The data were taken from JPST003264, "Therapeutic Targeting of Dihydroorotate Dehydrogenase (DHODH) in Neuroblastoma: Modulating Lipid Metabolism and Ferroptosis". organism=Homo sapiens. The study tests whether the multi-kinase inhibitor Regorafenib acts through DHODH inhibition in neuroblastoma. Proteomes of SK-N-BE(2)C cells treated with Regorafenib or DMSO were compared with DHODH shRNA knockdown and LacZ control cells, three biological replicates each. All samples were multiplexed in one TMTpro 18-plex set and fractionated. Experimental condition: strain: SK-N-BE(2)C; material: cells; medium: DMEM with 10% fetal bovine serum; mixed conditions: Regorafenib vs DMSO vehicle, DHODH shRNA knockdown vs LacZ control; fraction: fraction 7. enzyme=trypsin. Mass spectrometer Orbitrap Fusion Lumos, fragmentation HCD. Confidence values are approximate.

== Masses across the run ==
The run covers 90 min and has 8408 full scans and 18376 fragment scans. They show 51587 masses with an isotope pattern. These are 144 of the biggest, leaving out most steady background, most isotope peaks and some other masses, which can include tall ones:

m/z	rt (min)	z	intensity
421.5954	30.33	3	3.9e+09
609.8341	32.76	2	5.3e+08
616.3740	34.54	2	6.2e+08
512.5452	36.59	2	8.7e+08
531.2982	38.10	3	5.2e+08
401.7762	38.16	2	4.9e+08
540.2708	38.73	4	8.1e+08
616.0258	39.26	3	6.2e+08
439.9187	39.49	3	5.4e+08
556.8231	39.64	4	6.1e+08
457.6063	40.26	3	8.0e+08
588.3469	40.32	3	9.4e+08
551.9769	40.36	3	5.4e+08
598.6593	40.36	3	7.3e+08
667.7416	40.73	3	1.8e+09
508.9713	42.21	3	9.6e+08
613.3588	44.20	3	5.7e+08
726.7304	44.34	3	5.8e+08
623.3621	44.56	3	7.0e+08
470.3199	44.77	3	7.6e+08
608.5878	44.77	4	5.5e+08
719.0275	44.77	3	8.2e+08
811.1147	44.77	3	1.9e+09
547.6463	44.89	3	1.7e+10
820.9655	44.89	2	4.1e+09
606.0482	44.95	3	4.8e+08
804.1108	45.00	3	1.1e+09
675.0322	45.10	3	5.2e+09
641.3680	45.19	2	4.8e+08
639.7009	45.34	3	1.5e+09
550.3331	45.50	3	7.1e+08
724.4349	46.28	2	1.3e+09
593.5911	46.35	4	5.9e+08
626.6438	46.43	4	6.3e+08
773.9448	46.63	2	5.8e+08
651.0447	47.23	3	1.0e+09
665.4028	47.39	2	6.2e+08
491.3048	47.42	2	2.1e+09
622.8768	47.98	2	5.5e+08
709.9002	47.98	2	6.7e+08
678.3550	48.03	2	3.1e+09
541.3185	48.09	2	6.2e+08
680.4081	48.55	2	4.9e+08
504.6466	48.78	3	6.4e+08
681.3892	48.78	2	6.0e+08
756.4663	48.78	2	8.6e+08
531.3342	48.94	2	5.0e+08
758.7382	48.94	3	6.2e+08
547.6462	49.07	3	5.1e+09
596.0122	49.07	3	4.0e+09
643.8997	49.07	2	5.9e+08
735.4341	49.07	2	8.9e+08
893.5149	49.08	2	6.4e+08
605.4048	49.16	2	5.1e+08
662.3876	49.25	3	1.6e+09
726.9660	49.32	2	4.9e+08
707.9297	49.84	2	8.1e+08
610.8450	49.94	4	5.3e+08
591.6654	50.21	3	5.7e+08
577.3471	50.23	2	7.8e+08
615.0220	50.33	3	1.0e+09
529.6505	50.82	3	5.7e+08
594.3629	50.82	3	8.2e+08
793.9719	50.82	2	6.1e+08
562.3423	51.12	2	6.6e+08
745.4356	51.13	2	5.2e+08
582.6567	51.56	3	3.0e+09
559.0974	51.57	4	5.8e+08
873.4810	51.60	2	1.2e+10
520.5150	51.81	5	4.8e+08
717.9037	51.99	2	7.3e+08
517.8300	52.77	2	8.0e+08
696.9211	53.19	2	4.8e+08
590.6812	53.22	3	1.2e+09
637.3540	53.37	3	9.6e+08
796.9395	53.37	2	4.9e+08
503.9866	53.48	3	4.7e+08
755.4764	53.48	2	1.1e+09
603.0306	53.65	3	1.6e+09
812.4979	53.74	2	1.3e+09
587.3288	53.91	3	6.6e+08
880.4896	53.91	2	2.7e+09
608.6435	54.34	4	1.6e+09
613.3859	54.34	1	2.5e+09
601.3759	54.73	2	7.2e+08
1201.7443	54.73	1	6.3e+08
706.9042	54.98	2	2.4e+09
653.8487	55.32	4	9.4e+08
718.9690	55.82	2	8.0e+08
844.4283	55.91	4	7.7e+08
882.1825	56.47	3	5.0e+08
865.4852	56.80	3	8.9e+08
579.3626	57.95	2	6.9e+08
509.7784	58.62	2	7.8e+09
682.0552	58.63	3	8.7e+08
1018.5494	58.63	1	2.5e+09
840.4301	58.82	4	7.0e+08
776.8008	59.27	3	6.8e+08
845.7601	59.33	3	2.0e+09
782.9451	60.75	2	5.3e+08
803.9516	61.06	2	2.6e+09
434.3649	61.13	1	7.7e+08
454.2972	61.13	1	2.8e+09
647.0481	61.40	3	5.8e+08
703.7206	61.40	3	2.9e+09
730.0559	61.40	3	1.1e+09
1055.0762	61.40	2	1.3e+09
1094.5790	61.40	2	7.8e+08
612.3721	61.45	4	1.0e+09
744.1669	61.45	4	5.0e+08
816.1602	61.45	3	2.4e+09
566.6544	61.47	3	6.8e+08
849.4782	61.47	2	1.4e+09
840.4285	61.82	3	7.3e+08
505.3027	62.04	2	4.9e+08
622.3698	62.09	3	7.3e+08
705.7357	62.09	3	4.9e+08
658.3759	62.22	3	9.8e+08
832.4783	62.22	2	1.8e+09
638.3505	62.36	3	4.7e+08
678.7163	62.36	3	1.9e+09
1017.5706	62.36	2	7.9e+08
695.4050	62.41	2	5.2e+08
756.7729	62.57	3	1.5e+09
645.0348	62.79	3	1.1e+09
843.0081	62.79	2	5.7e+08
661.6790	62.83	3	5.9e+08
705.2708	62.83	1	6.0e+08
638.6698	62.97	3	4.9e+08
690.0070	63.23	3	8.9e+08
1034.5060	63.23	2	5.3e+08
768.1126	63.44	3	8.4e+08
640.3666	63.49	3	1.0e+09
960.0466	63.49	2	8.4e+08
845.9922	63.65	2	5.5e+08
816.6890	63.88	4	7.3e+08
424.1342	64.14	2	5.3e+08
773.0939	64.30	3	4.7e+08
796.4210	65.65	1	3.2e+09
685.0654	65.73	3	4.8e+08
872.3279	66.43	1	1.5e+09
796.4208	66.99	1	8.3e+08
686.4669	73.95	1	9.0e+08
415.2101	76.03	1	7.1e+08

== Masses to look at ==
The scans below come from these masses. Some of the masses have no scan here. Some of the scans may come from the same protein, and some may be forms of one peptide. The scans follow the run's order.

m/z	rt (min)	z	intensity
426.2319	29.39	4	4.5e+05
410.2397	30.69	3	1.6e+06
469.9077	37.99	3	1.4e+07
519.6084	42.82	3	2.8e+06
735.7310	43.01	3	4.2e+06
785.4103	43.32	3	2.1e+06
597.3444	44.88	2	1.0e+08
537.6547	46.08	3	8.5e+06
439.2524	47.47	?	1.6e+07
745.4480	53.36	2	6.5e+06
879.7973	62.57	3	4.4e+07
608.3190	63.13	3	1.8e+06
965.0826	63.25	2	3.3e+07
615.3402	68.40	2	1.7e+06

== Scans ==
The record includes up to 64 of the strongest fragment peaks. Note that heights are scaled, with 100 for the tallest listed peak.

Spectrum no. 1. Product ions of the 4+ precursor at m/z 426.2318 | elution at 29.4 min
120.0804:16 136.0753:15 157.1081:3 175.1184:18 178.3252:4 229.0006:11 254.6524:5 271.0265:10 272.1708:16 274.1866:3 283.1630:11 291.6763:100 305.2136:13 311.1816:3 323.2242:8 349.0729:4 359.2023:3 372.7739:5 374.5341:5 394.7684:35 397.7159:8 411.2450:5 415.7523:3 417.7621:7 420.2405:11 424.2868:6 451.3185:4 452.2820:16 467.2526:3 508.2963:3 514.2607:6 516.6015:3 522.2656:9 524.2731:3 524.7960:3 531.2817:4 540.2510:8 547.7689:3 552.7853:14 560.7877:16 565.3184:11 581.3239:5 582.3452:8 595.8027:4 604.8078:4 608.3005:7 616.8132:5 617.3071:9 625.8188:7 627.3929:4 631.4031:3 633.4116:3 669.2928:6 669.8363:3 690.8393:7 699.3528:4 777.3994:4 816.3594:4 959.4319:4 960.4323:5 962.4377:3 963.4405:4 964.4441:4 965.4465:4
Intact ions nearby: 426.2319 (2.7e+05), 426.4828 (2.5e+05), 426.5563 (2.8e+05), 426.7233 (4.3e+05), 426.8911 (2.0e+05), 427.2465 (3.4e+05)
Annotated peaks: 175.1184 (y_1), 272.1708 (y_2), 582.3452 (y_5), 291.6763 (y_5 2+), 397.7159 (y_7 2+), 374.5341 (y_10 3+), 625.8188 (y_11 2+), 452.2820 (b_1), 581.3239 (b_2), 560.7877 (b_7 2+), 157.1081 (y_1-H2O), 411.2450 (y_3-NH3), 508.2963 (y_4-NH3), 254.6524 (y_4-NH3 2+), 565.3184 (y_5-NH3), 283.1630 (y_5-NH3 2+), 777.3994 (y_7-NH3), 467.2526 (y_8-NH3 2+), 524.2731 (y_9-NH3 2+), 552.7853 (y_10-NH3 2+), 616.8132 (y_11-H2O 2+), 617.3071 (y_11-NH3 2+), 424.2868 (a_1), 311.1816 (internal GPR), 120.0804 (imm F), 305.2136 (whole tag)
Interpretation: [TMTpro]-FEGNRPDGPRPR
Assignment confidence: secure, 99%
Close rivals: none

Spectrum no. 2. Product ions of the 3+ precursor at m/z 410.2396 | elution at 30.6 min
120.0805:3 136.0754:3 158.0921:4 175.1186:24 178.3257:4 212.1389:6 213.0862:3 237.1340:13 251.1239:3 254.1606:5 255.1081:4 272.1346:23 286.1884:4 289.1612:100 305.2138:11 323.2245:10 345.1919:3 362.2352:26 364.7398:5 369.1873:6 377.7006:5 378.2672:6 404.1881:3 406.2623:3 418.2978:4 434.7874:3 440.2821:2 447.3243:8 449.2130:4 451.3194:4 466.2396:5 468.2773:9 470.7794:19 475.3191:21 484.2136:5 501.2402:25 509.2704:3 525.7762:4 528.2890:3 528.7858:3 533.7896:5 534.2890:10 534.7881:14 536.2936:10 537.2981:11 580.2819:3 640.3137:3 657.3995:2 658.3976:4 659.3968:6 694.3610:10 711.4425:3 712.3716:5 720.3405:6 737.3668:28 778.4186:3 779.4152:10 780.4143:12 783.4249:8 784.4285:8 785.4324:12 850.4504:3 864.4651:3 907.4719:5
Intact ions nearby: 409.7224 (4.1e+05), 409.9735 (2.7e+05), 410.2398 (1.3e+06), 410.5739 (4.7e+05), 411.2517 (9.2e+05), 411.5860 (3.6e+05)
Annotated peaks: 175.1186 (y_1), 289.1612 (y_2), 404.1881 (y_3), 501.2402 (y_4), 251.1239 (y_4 2+), 377.7006 (y_6 2+), 362.2352 (b_1), 475.3191 (b_2), 364.7398 (b_4 2+), 470.7794 (b_6 2+), 158.0921 (y_1-NH3), 272.1346 (y_2-NH3), 484.2136 (y_4-NH3), 640.3137 (y_5-NH3), 737.3668 (y_6-NH3), 369.1873 (y_6-NH3 2+), 850.4504 (y_7-NH3), 711.4425 (b_4-NH3), 447.3243 (a_2), 213.0862 (internal PD), 254.1606 (internal PR), 466.2396 (internal PRPD), 580.2819 (internal PRPDN), 305.2138 (whole tag)
Interpretation: [TMTpro]-GLPRPDNR
Assignment confidence: secure, 99%
Close rivals: none

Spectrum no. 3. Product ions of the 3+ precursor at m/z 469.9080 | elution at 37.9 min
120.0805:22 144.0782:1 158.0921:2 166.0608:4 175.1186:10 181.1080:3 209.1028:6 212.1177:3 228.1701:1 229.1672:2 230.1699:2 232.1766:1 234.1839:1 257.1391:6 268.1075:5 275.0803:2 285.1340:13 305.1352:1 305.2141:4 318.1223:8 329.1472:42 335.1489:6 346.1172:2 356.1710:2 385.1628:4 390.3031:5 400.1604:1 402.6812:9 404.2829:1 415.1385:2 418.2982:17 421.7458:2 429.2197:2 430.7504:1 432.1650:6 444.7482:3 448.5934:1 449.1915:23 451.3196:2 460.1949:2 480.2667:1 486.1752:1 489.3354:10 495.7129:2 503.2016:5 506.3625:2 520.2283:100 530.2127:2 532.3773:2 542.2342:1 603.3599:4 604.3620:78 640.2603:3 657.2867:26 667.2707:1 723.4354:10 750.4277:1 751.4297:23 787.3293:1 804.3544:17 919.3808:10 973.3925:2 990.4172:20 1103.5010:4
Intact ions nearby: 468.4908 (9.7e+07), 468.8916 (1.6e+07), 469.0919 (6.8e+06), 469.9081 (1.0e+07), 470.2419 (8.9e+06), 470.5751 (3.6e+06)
Annotated peaks: 175.1186 (y_1), 335.1489 (y_2), 449.1915 (y_3), 520.2283 (y_4), 657.2867 (y_5), 329.1472 (y_5 2+), 804.3544 (y_6), 402.6812 (y_6 2+), 919.3808 (y_7), 460.1949 (y_7 2+), 990.4172 (y_8), 495.7129 (y_8 2+), 418.2982 (b_1), 489.3354 (b_2), 604.3620 (b_3), 751.4297 (b_4), 444.7482 (b_5 2+), 480.2667 (b_6 2+), 158.0921 (y_1-NH3), 318.1223 (y_2-NH3), 432.1650 (y_3-NH3), 503.2016 (y_4-NH3), 640.2603 (y_5-NH3), 787.3293 (y_6-NH3), 973.3925 (y_8-NH3), 390.3031 (a_1), 723.4354 (a_4), 181.1080 (internal HA-CO), 209.1028 (internal HA), 257.1391 (internal FH-CO), 275.0803 (internal NC[Carbamidomethyl]), 285.1340 (internal FH), 346.1172 (internal ANC[Carbamidomethyl]), 356.1710 (internal FHA), 400.1604 (internal DFH), 120.0805 (imm F), 305.2141 (whole tag)
Interpretation: [TMTpro]-LADFHANC[Carbamidomethyl]R
Assignment confidence: secure, 99%
Close rivals: none

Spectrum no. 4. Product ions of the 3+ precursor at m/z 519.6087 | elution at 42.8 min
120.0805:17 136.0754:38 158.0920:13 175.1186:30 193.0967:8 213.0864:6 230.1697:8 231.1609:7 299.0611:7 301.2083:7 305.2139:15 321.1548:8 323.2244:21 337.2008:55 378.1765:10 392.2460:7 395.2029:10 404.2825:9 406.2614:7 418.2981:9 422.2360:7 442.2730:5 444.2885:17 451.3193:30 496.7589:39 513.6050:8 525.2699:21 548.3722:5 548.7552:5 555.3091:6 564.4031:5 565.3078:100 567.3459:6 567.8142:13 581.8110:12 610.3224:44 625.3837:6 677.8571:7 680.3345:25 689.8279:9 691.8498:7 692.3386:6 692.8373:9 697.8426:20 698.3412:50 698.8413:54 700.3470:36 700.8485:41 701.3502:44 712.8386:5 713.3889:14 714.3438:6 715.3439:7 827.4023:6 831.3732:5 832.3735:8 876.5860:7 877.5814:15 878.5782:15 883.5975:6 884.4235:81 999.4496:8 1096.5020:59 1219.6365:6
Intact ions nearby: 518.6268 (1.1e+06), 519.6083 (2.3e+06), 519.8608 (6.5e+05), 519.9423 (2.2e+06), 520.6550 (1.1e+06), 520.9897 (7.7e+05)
Annotated peaks: 175.1186 (y_1), 395.2029 (y_3), 565.3078 (y_5), 680.3345 (y_6), 827.4023 (y_7), 884.4235 (y_8), 999.4496 (y_9), 1096.5020 (y_10), 548.7552 (y_10 2+), 231.1609 (b_1 2+), 337.2008 (b_3 2+), 496.7589 (b_6 2+), 525.2699 (b_7 2+), 581.8110 (b_8 2+), 1219.6365 (b_9), 610.3224 (b_9 2+), 691.8498 (b_10 2+), 158.0920 (y_1-NH3), 321.1548 (y_2-NH3), 378.1765 (y_3-NH3), 713.3889 (b_4-NH3), 513.6050 (parent-H2O 3+), 213.0864 (internal PD), 120.0805 (imm F), 136.0754 (imm Y), 305.2139 (whole tag)
Interpretation: [TMTpro]-RPDGFDGLGYR
Assignment confidence: secure, 99%
Close rivals: none

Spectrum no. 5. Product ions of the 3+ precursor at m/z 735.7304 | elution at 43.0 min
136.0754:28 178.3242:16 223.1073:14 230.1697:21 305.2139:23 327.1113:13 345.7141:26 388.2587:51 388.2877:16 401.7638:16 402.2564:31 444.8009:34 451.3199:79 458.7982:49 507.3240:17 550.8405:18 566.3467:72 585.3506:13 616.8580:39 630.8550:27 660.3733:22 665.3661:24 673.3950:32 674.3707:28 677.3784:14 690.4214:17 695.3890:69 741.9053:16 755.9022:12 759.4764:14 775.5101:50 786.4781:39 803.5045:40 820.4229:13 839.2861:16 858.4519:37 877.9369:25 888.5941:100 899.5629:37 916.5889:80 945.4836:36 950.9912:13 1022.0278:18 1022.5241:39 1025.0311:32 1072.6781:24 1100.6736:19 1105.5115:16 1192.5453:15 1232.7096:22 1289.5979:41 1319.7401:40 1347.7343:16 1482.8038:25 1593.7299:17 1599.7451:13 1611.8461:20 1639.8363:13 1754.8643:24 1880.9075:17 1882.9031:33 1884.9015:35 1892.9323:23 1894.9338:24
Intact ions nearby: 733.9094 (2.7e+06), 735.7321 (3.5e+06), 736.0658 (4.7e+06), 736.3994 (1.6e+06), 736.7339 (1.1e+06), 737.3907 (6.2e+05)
Annotated peaks: 451.3199 (y_1), 566.3467 (y_2), 695.3890 (y_3), 858.4519 (y_4), 945.4836 (y_5), 1105.5115 (y_6), 1192.5453 (y_7), 1289.5979 (y_8), 690.4214 (b_3), 345.7141 (b_3 2+), 803.5045 (b_4), 402.2564 (b_4 2+), 916.5889 (b_5), 458.7982 (b_5 2+), 507.3240 (b_6 2+), 1100.6736 (b_7), 550.8405 (b_7 2+), 630.8550 (b_8 2+), 1347.7343 (b_9), 674.3707 (b_9 2+), 755.9022 (b_10 2+), 1639.8363 (b_11), 820.4229 (b_11 2+), 1754.8643 (b_12), 877.9369 (b_12 2+), 677.3784 (y_3-H2O), 673.3950 (b_3-NH3), 786.4781 (b_4-NH3), 899.5629 (b_5-NH3), 665.3661 (b_9-H2O 2+), 775.5101 (a_4), 888.5941 (a_5), 1072.6781 (a_7), 1319.7401 (a_9), 1611.8461 (a_11), 136.0754 (imm Y), 305.2139 (whole tag)
Interpretation: [TMTpro]-RQTILPSC[Carbamidomethyl]SYEDK[TMTpro]
Assignment confidence: secure, 99%
Close rivals: none

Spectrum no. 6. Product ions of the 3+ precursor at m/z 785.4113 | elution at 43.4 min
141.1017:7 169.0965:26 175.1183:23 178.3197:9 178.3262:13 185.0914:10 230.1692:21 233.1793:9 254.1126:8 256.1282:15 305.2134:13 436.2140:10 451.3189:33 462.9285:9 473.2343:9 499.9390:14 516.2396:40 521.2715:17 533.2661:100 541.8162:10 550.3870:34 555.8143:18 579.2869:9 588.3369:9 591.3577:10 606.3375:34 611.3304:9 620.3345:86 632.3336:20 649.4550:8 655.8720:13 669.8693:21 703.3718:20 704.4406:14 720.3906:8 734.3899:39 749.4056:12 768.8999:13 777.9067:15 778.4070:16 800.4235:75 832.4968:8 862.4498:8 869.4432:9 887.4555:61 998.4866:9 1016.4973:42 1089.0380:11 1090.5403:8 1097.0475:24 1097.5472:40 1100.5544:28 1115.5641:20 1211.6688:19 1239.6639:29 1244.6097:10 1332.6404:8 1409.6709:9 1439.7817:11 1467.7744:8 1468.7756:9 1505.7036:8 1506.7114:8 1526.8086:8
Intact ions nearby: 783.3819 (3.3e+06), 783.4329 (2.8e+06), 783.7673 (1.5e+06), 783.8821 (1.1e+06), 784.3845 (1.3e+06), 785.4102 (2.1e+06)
Annotated peaks: 175.1183 (y_1), 436.2140 (y_4), 533.2661 (y_5), 632.3336 (y_6), 703.3718 (y_7), 800.4235 (y_8), 887.4555 (y_9), 1016.4973 (y_10), 1115.5641 (y_11), 1244.6097 (y_12), 1505.7036 (y_15), 555.8143 (b_7 2+), 1239.6639 (b_8), 620.3345 (b_8 2+), 669.8693 (b_9 2+), 1467.7744 (b_10), 734.3899 (b_10 2+), 777.9067 (b_11 2+), 516.2396 (y_5-NH3), 869.4432 (y_9-H2O), 998.4866 (y_10-H2O), 1097.5472 (y_11-H2O), 591.3577 (b_2-NH3), 704.4406 (b_3-NH3), 832.4968 (b_4-NH3), 611.3304 (b_8-H2O 2+), 768.8999 (b_11-H2O 2+), 1211.6688 (a_8), 1439.7817 (a_10), 141.1017 (internal PA-CO), 169.0965 (internal PA), 185.0914 (internal SP), 256.1282 (internal SPA), 305.2134 (whole tag), 778.4070 (b_11 2+ M+1), 1468.7756 (b_10 M+1), 1506.7114 (y_15 M+1)
Interpretation: [TMTpro]-RFLQSSSEVESPAVPSSSR
Assignment confidence: secure, 99%
Close rivals: none

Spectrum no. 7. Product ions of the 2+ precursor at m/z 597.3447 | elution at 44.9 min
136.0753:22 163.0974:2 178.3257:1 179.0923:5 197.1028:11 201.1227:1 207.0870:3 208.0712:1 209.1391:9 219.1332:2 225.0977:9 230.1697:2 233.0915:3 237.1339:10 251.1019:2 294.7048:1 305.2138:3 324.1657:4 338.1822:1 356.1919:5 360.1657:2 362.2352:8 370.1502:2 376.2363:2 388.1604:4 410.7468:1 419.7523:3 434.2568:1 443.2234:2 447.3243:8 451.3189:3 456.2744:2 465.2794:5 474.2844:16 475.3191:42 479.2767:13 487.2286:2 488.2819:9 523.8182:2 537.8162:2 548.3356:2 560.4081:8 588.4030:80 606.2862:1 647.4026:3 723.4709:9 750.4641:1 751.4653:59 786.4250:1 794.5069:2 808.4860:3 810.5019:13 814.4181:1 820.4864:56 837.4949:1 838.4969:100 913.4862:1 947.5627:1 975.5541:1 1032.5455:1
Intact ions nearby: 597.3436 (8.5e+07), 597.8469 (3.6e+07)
Annotated peaks: 219.1332 (y_2), 356.1919 (y_3), 443.2234 (y_4), 606.2862 (y_5), 362.2352 (b_1), 475.3191 (b_2), 588.4030 (b_3), 751.4653 (b_4), 838.4969 (b_5), 975.5541 (b_6), 488.2819 (b_6 2+), 537.8162 (b_7 2+), 201.1227 (y_2-H2O), 338.1822 (y_3-H2O), 820.4864 (b_5-H2O), 479.2767 (b_6-H2O 2+), 447.3243 (a_2), 560.4081 (a_3), 723.4709 (a_4), 810.5019 (a_5), 947.5627 (a_6), 197.1028 (internal SH-CO), 207.0870 (internal SH-H2O), 209.1391 (internal HV-CO), 225.0977 (internal SH), 233.0915 (internal YS-H2O), 237.1339 (internal HV), 251.1019 (internal YS), 324.1657 (internal SHV), 370.1502 (internal YSH-H2O), 388.1604 (internal YSH), 487.2286 (internal YSHV), 136.0753 (imm Y), 305.2138 (whole tag)
Interpretation: [TMTpro]-GLIYSHVT
Assignment confidence: secure, 99%
Close rivals: none

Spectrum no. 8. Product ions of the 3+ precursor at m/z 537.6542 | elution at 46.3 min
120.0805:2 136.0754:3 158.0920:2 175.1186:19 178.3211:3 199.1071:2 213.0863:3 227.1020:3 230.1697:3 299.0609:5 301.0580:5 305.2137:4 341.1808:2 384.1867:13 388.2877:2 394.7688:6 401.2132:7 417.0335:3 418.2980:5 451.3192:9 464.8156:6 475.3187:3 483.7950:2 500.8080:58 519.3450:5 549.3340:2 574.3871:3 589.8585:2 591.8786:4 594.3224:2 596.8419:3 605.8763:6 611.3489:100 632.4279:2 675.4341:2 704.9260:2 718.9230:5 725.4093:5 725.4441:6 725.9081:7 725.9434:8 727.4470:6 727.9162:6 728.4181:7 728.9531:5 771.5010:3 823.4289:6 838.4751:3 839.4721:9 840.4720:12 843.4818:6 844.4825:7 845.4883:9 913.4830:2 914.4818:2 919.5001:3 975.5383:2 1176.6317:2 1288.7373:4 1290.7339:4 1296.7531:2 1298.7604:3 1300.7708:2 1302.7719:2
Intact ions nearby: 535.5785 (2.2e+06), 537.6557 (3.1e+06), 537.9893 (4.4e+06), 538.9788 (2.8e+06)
Annotated peaks: 175.1186 (y_1), 401.2132 (y_3), 611.3489 (y_5), 823.4289 (y_7), 418.2980 (b_1), 519.3450 (b_2), 632.4279 (b_3), 394.7688 (b_4 2+), 500.8080 (b_6 2+), 549.3340 (b_7 2+), 605.8763 (b_8 2+), 718.9230 (b_10 2+), 158.0920 (y_1-NH3), 384.1867 (y_3-NH3), 594.3224 (y_5-NH3), 1176.6317 (y_10-NH3), 771.5010 (b_4-NH3), 199.1071 (internal PE-CO), 213.0863 (internal PD), 227.1020 (internal PE), 305.2137 (whole tag)
Interpretation: [TMTpro]-ITLRPDPLPER
Assignment confidence: secure, 99%
Close rivals: none

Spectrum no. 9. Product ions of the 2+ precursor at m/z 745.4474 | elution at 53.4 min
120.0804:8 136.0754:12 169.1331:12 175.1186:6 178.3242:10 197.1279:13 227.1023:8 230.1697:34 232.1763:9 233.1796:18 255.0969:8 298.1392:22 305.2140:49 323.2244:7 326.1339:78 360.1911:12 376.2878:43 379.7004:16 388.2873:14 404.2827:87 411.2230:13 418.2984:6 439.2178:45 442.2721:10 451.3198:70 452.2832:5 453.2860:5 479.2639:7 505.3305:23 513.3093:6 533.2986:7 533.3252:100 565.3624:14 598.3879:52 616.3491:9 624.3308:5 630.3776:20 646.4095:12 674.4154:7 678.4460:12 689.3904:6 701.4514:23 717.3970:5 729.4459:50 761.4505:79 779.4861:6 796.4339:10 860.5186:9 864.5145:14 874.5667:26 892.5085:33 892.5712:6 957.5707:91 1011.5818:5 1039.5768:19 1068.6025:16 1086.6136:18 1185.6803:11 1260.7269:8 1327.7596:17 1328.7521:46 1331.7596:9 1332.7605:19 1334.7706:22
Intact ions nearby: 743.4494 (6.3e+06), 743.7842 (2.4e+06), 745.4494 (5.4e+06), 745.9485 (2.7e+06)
Annotated peaks: 451.3198 (y_1), 598.3879 (y_2), 761.4505 (y_3), 860.5186 (y_4), 957.5707 (y_5), 1086.6136 (y_6), 404.2827 (b_1), 533.3252 (b_2), 630.3776 (b_3), 729.4459 (b_4), 892.5085 (b_5), 1039.5768 (b_6), 1068.6025 (y_6-H2O), 376.2878 (a_1), 505.3305 (a_2), 701.4514 (a_4), 864.5145 (a_5), 1011.5818 (a_6), 169.1331 (internal PV-CO), 197.1279 (internal PV), 227.1023 (internal EP), 360.1911 (internal PVY), 120.0804 (imm F), 136.0754 (imm Y), 305.2140 (whole tag)
Interpretation: [TMTpro]-VEPVYFK[TMTpro]
Assignment confidence: secure, 99%
Close rivals: none

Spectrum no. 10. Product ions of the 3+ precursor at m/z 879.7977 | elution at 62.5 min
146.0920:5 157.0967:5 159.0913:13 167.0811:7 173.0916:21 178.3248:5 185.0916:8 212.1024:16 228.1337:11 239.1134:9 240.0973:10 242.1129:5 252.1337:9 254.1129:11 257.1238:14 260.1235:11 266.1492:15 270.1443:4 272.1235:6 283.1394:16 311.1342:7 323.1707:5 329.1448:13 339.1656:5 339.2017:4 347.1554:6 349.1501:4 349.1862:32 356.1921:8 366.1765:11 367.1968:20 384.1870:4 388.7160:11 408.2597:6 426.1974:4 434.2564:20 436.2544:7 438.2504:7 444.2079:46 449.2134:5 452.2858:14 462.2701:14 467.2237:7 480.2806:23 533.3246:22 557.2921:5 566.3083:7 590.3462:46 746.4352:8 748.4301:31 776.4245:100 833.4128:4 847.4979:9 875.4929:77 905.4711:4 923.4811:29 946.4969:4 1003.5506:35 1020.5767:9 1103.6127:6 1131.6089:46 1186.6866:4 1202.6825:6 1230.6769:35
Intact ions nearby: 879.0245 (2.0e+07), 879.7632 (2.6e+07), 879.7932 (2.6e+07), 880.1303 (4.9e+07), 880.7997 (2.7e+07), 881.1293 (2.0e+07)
Annotated peaks: 173.0916 (y_2), 260.1235 (y_3), 347.1554 (y_4), 444.2079 (y_5), 557.2921 (y_6), 923.4811 (y_10), 434.2564 (b_1), 533.3246 (b_2), 590.3462 (b_3), 776.4245 (b_4), 875.4929 (b_5), 1003.5506 (b_6), 1131.6089 (b_7), 1230.6769 (b_8), 242.1129 (y_3-H2O), 329.1448 (y_4-H2O), 426.1974 (y_5-H2O), 905.4711 (y_10-H2O), 748.4301 (a_4), 847.4979 (a_5), 1103.6127 (a_7), 1202.6825 (a_8), 157.0967 (internal VG), 167.0811 (internal PS-H2O), 185.0916 (internal PS), 212.1024 (internal PN), 228.1337 (internal VQ), 252.1337 (internal PAT-H2O), 254.1129 (internal PSS-H2O), 257.1238 (internal QQ), 266.1492 (internal PPA), 270.1443 (internal PAT), 272.1235 (internal PSS), 283.1394 (internal PNA), 356.1921 (internal VQQ), 367.1968 (internal TPPA), 384.1870 (internal PNAT), 480.2806 (internal PPATL), 159.0913 (imm W)
Interpretation: [TMTpro]-EVGWVQQVPNATTPPATLPSSGP
Assignment confidence: secure, 99%
Close rivals: none

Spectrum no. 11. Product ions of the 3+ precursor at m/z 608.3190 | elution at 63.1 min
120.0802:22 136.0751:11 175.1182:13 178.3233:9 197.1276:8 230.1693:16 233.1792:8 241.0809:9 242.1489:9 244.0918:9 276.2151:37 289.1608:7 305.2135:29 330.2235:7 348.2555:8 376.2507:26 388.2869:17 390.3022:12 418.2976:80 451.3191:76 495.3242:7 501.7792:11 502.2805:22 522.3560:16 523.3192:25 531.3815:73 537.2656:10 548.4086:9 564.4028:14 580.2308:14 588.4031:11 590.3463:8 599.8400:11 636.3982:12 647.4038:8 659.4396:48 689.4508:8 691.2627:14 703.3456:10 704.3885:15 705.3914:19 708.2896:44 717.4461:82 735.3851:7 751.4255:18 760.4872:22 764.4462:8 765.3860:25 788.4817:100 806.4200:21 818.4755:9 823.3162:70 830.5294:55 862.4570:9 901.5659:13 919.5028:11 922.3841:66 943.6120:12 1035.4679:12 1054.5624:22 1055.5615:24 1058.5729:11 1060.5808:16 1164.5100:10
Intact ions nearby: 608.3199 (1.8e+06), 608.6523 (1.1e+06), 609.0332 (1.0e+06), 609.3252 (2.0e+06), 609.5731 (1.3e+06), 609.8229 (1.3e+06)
Annotated peaks: 175.1182 (y_1), 289.1608 (y_2), 580.2308 (y_4), 708.2896 (y_5), 823.3162 (y_6), 922.3841 (y_7), 1035.4679 (y_8), 1164.5100 (y_9), 418.2976 (b_1), 531.3815 (b_2), 659.4396 (b_3), 788.4817 (b_4), 901.5659 (b_5), 691.2627 (y_5-NH3), 390.3022 (a_1), 760.4872 (a_4), 242.1489 (internal LQ), 244.0918 (internal DQ), 305.2135 (whole tag)
Interpretation: [TMTpro]-LLQEIVDQC[Carbamidomethyl]MNR
Assignment confidence: secure, 99%
Close rivals: none

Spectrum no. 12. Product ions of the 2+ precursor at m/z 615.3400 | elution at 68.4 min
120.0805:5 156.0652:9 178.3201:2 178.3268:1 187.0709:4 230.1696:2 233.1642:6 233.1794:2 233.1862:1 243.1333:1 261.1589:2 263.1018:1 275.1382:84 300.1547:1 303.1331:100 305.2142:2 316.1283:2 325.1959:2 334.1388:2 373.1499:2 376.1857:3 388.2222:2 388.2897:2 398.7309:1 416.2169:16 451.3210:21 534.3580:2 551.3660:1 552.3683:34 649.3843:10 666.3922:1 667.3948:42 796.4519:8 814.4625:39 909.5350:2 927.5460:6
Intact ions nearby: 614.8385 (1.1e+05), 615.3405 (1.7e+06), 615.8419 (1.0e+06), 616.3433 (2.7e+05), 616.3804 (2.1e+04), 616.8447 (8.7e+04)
Annotated peaks: 451.3210 (y_1), 927.5460 (y_5), 303.1331 (b_2), 909.5350 (y_5-H2O), 275.1382 (a_2), 243.1333 (internal LE), 305.2142 (whole tag)
Interpretation: [Acetyl]-M[Oxidation]LEYALK[TMTpro]
Assignment confidence: favoured, 80%
Close rivals: none

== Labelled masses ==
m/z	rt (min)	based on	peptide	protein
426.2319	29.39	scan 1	[TMTpro]-FEGNRPDGPRPR	YLPM1
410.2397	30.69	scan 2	[TMTpro]-GLPRPDNR	YLPM1
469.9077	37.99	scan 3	[TMTpro]-LADFHANC[Carbamidomethyl]R	GFRA2
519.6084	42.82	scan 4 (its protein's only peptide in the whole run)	[TMTpro]-RPDGFDGLGYR	SLC25A46 (rests on one peptide)
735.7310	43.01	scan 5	[TMTpro]-RQTILPSC[Carbamidomethyl]SYEDK[TMTpro]	GFRA2
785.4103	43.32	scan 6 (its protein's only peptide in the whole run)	[TMTpro]-RFLQSSSEVESPAVPSSSR	MCM10 (rests on one peptide)
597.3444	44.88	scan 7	[TMTpro]-GLIYSHVT	CYGB
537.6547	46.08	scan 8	[TMTpro]-ITLRPDPLPER	YLPM1
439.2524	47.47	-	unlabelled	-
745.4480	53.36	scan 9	[TMTpro]-VEPVYFK[TMTpro]	CYGB
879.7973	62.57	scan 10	[TMTpro]-EVGWVQQVPNATTPPATLPSSGP	CYGB
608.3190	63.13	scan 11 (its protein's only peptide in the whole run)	[TMTpro]-LLQEIVDQC[Carbamidomethyl]MNR	SPTLC1 (rests on one peptide)
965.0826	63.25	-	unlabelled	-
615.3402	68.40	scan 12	[Acetyl]-M[Oxidation]LEYALK[TMTpro] (uncertain)	STRN3 (or a close relative), if the peptide is right

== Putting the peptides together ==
- Scans 1, 2 and 8: 3 peptides of YLP motif-containing protein 1 (YLPM1, P49750). These scans cover residues 785-796, 999-1006 and 1662-1672 of its 2146 residues.
- Scans 3 and 5: 2 peptides of GDNF family receptor alpha-2 (GFRA2, O00451). These scans cover residues 234-246 and 268-276 of its 464 residues.
- Scans 7, 9 and 10: 3 peptides of Cytoglobin (CYGB, Q8WWM9). These scans cover residues 119-125, 156-163 and 168-190 of its 190 residues.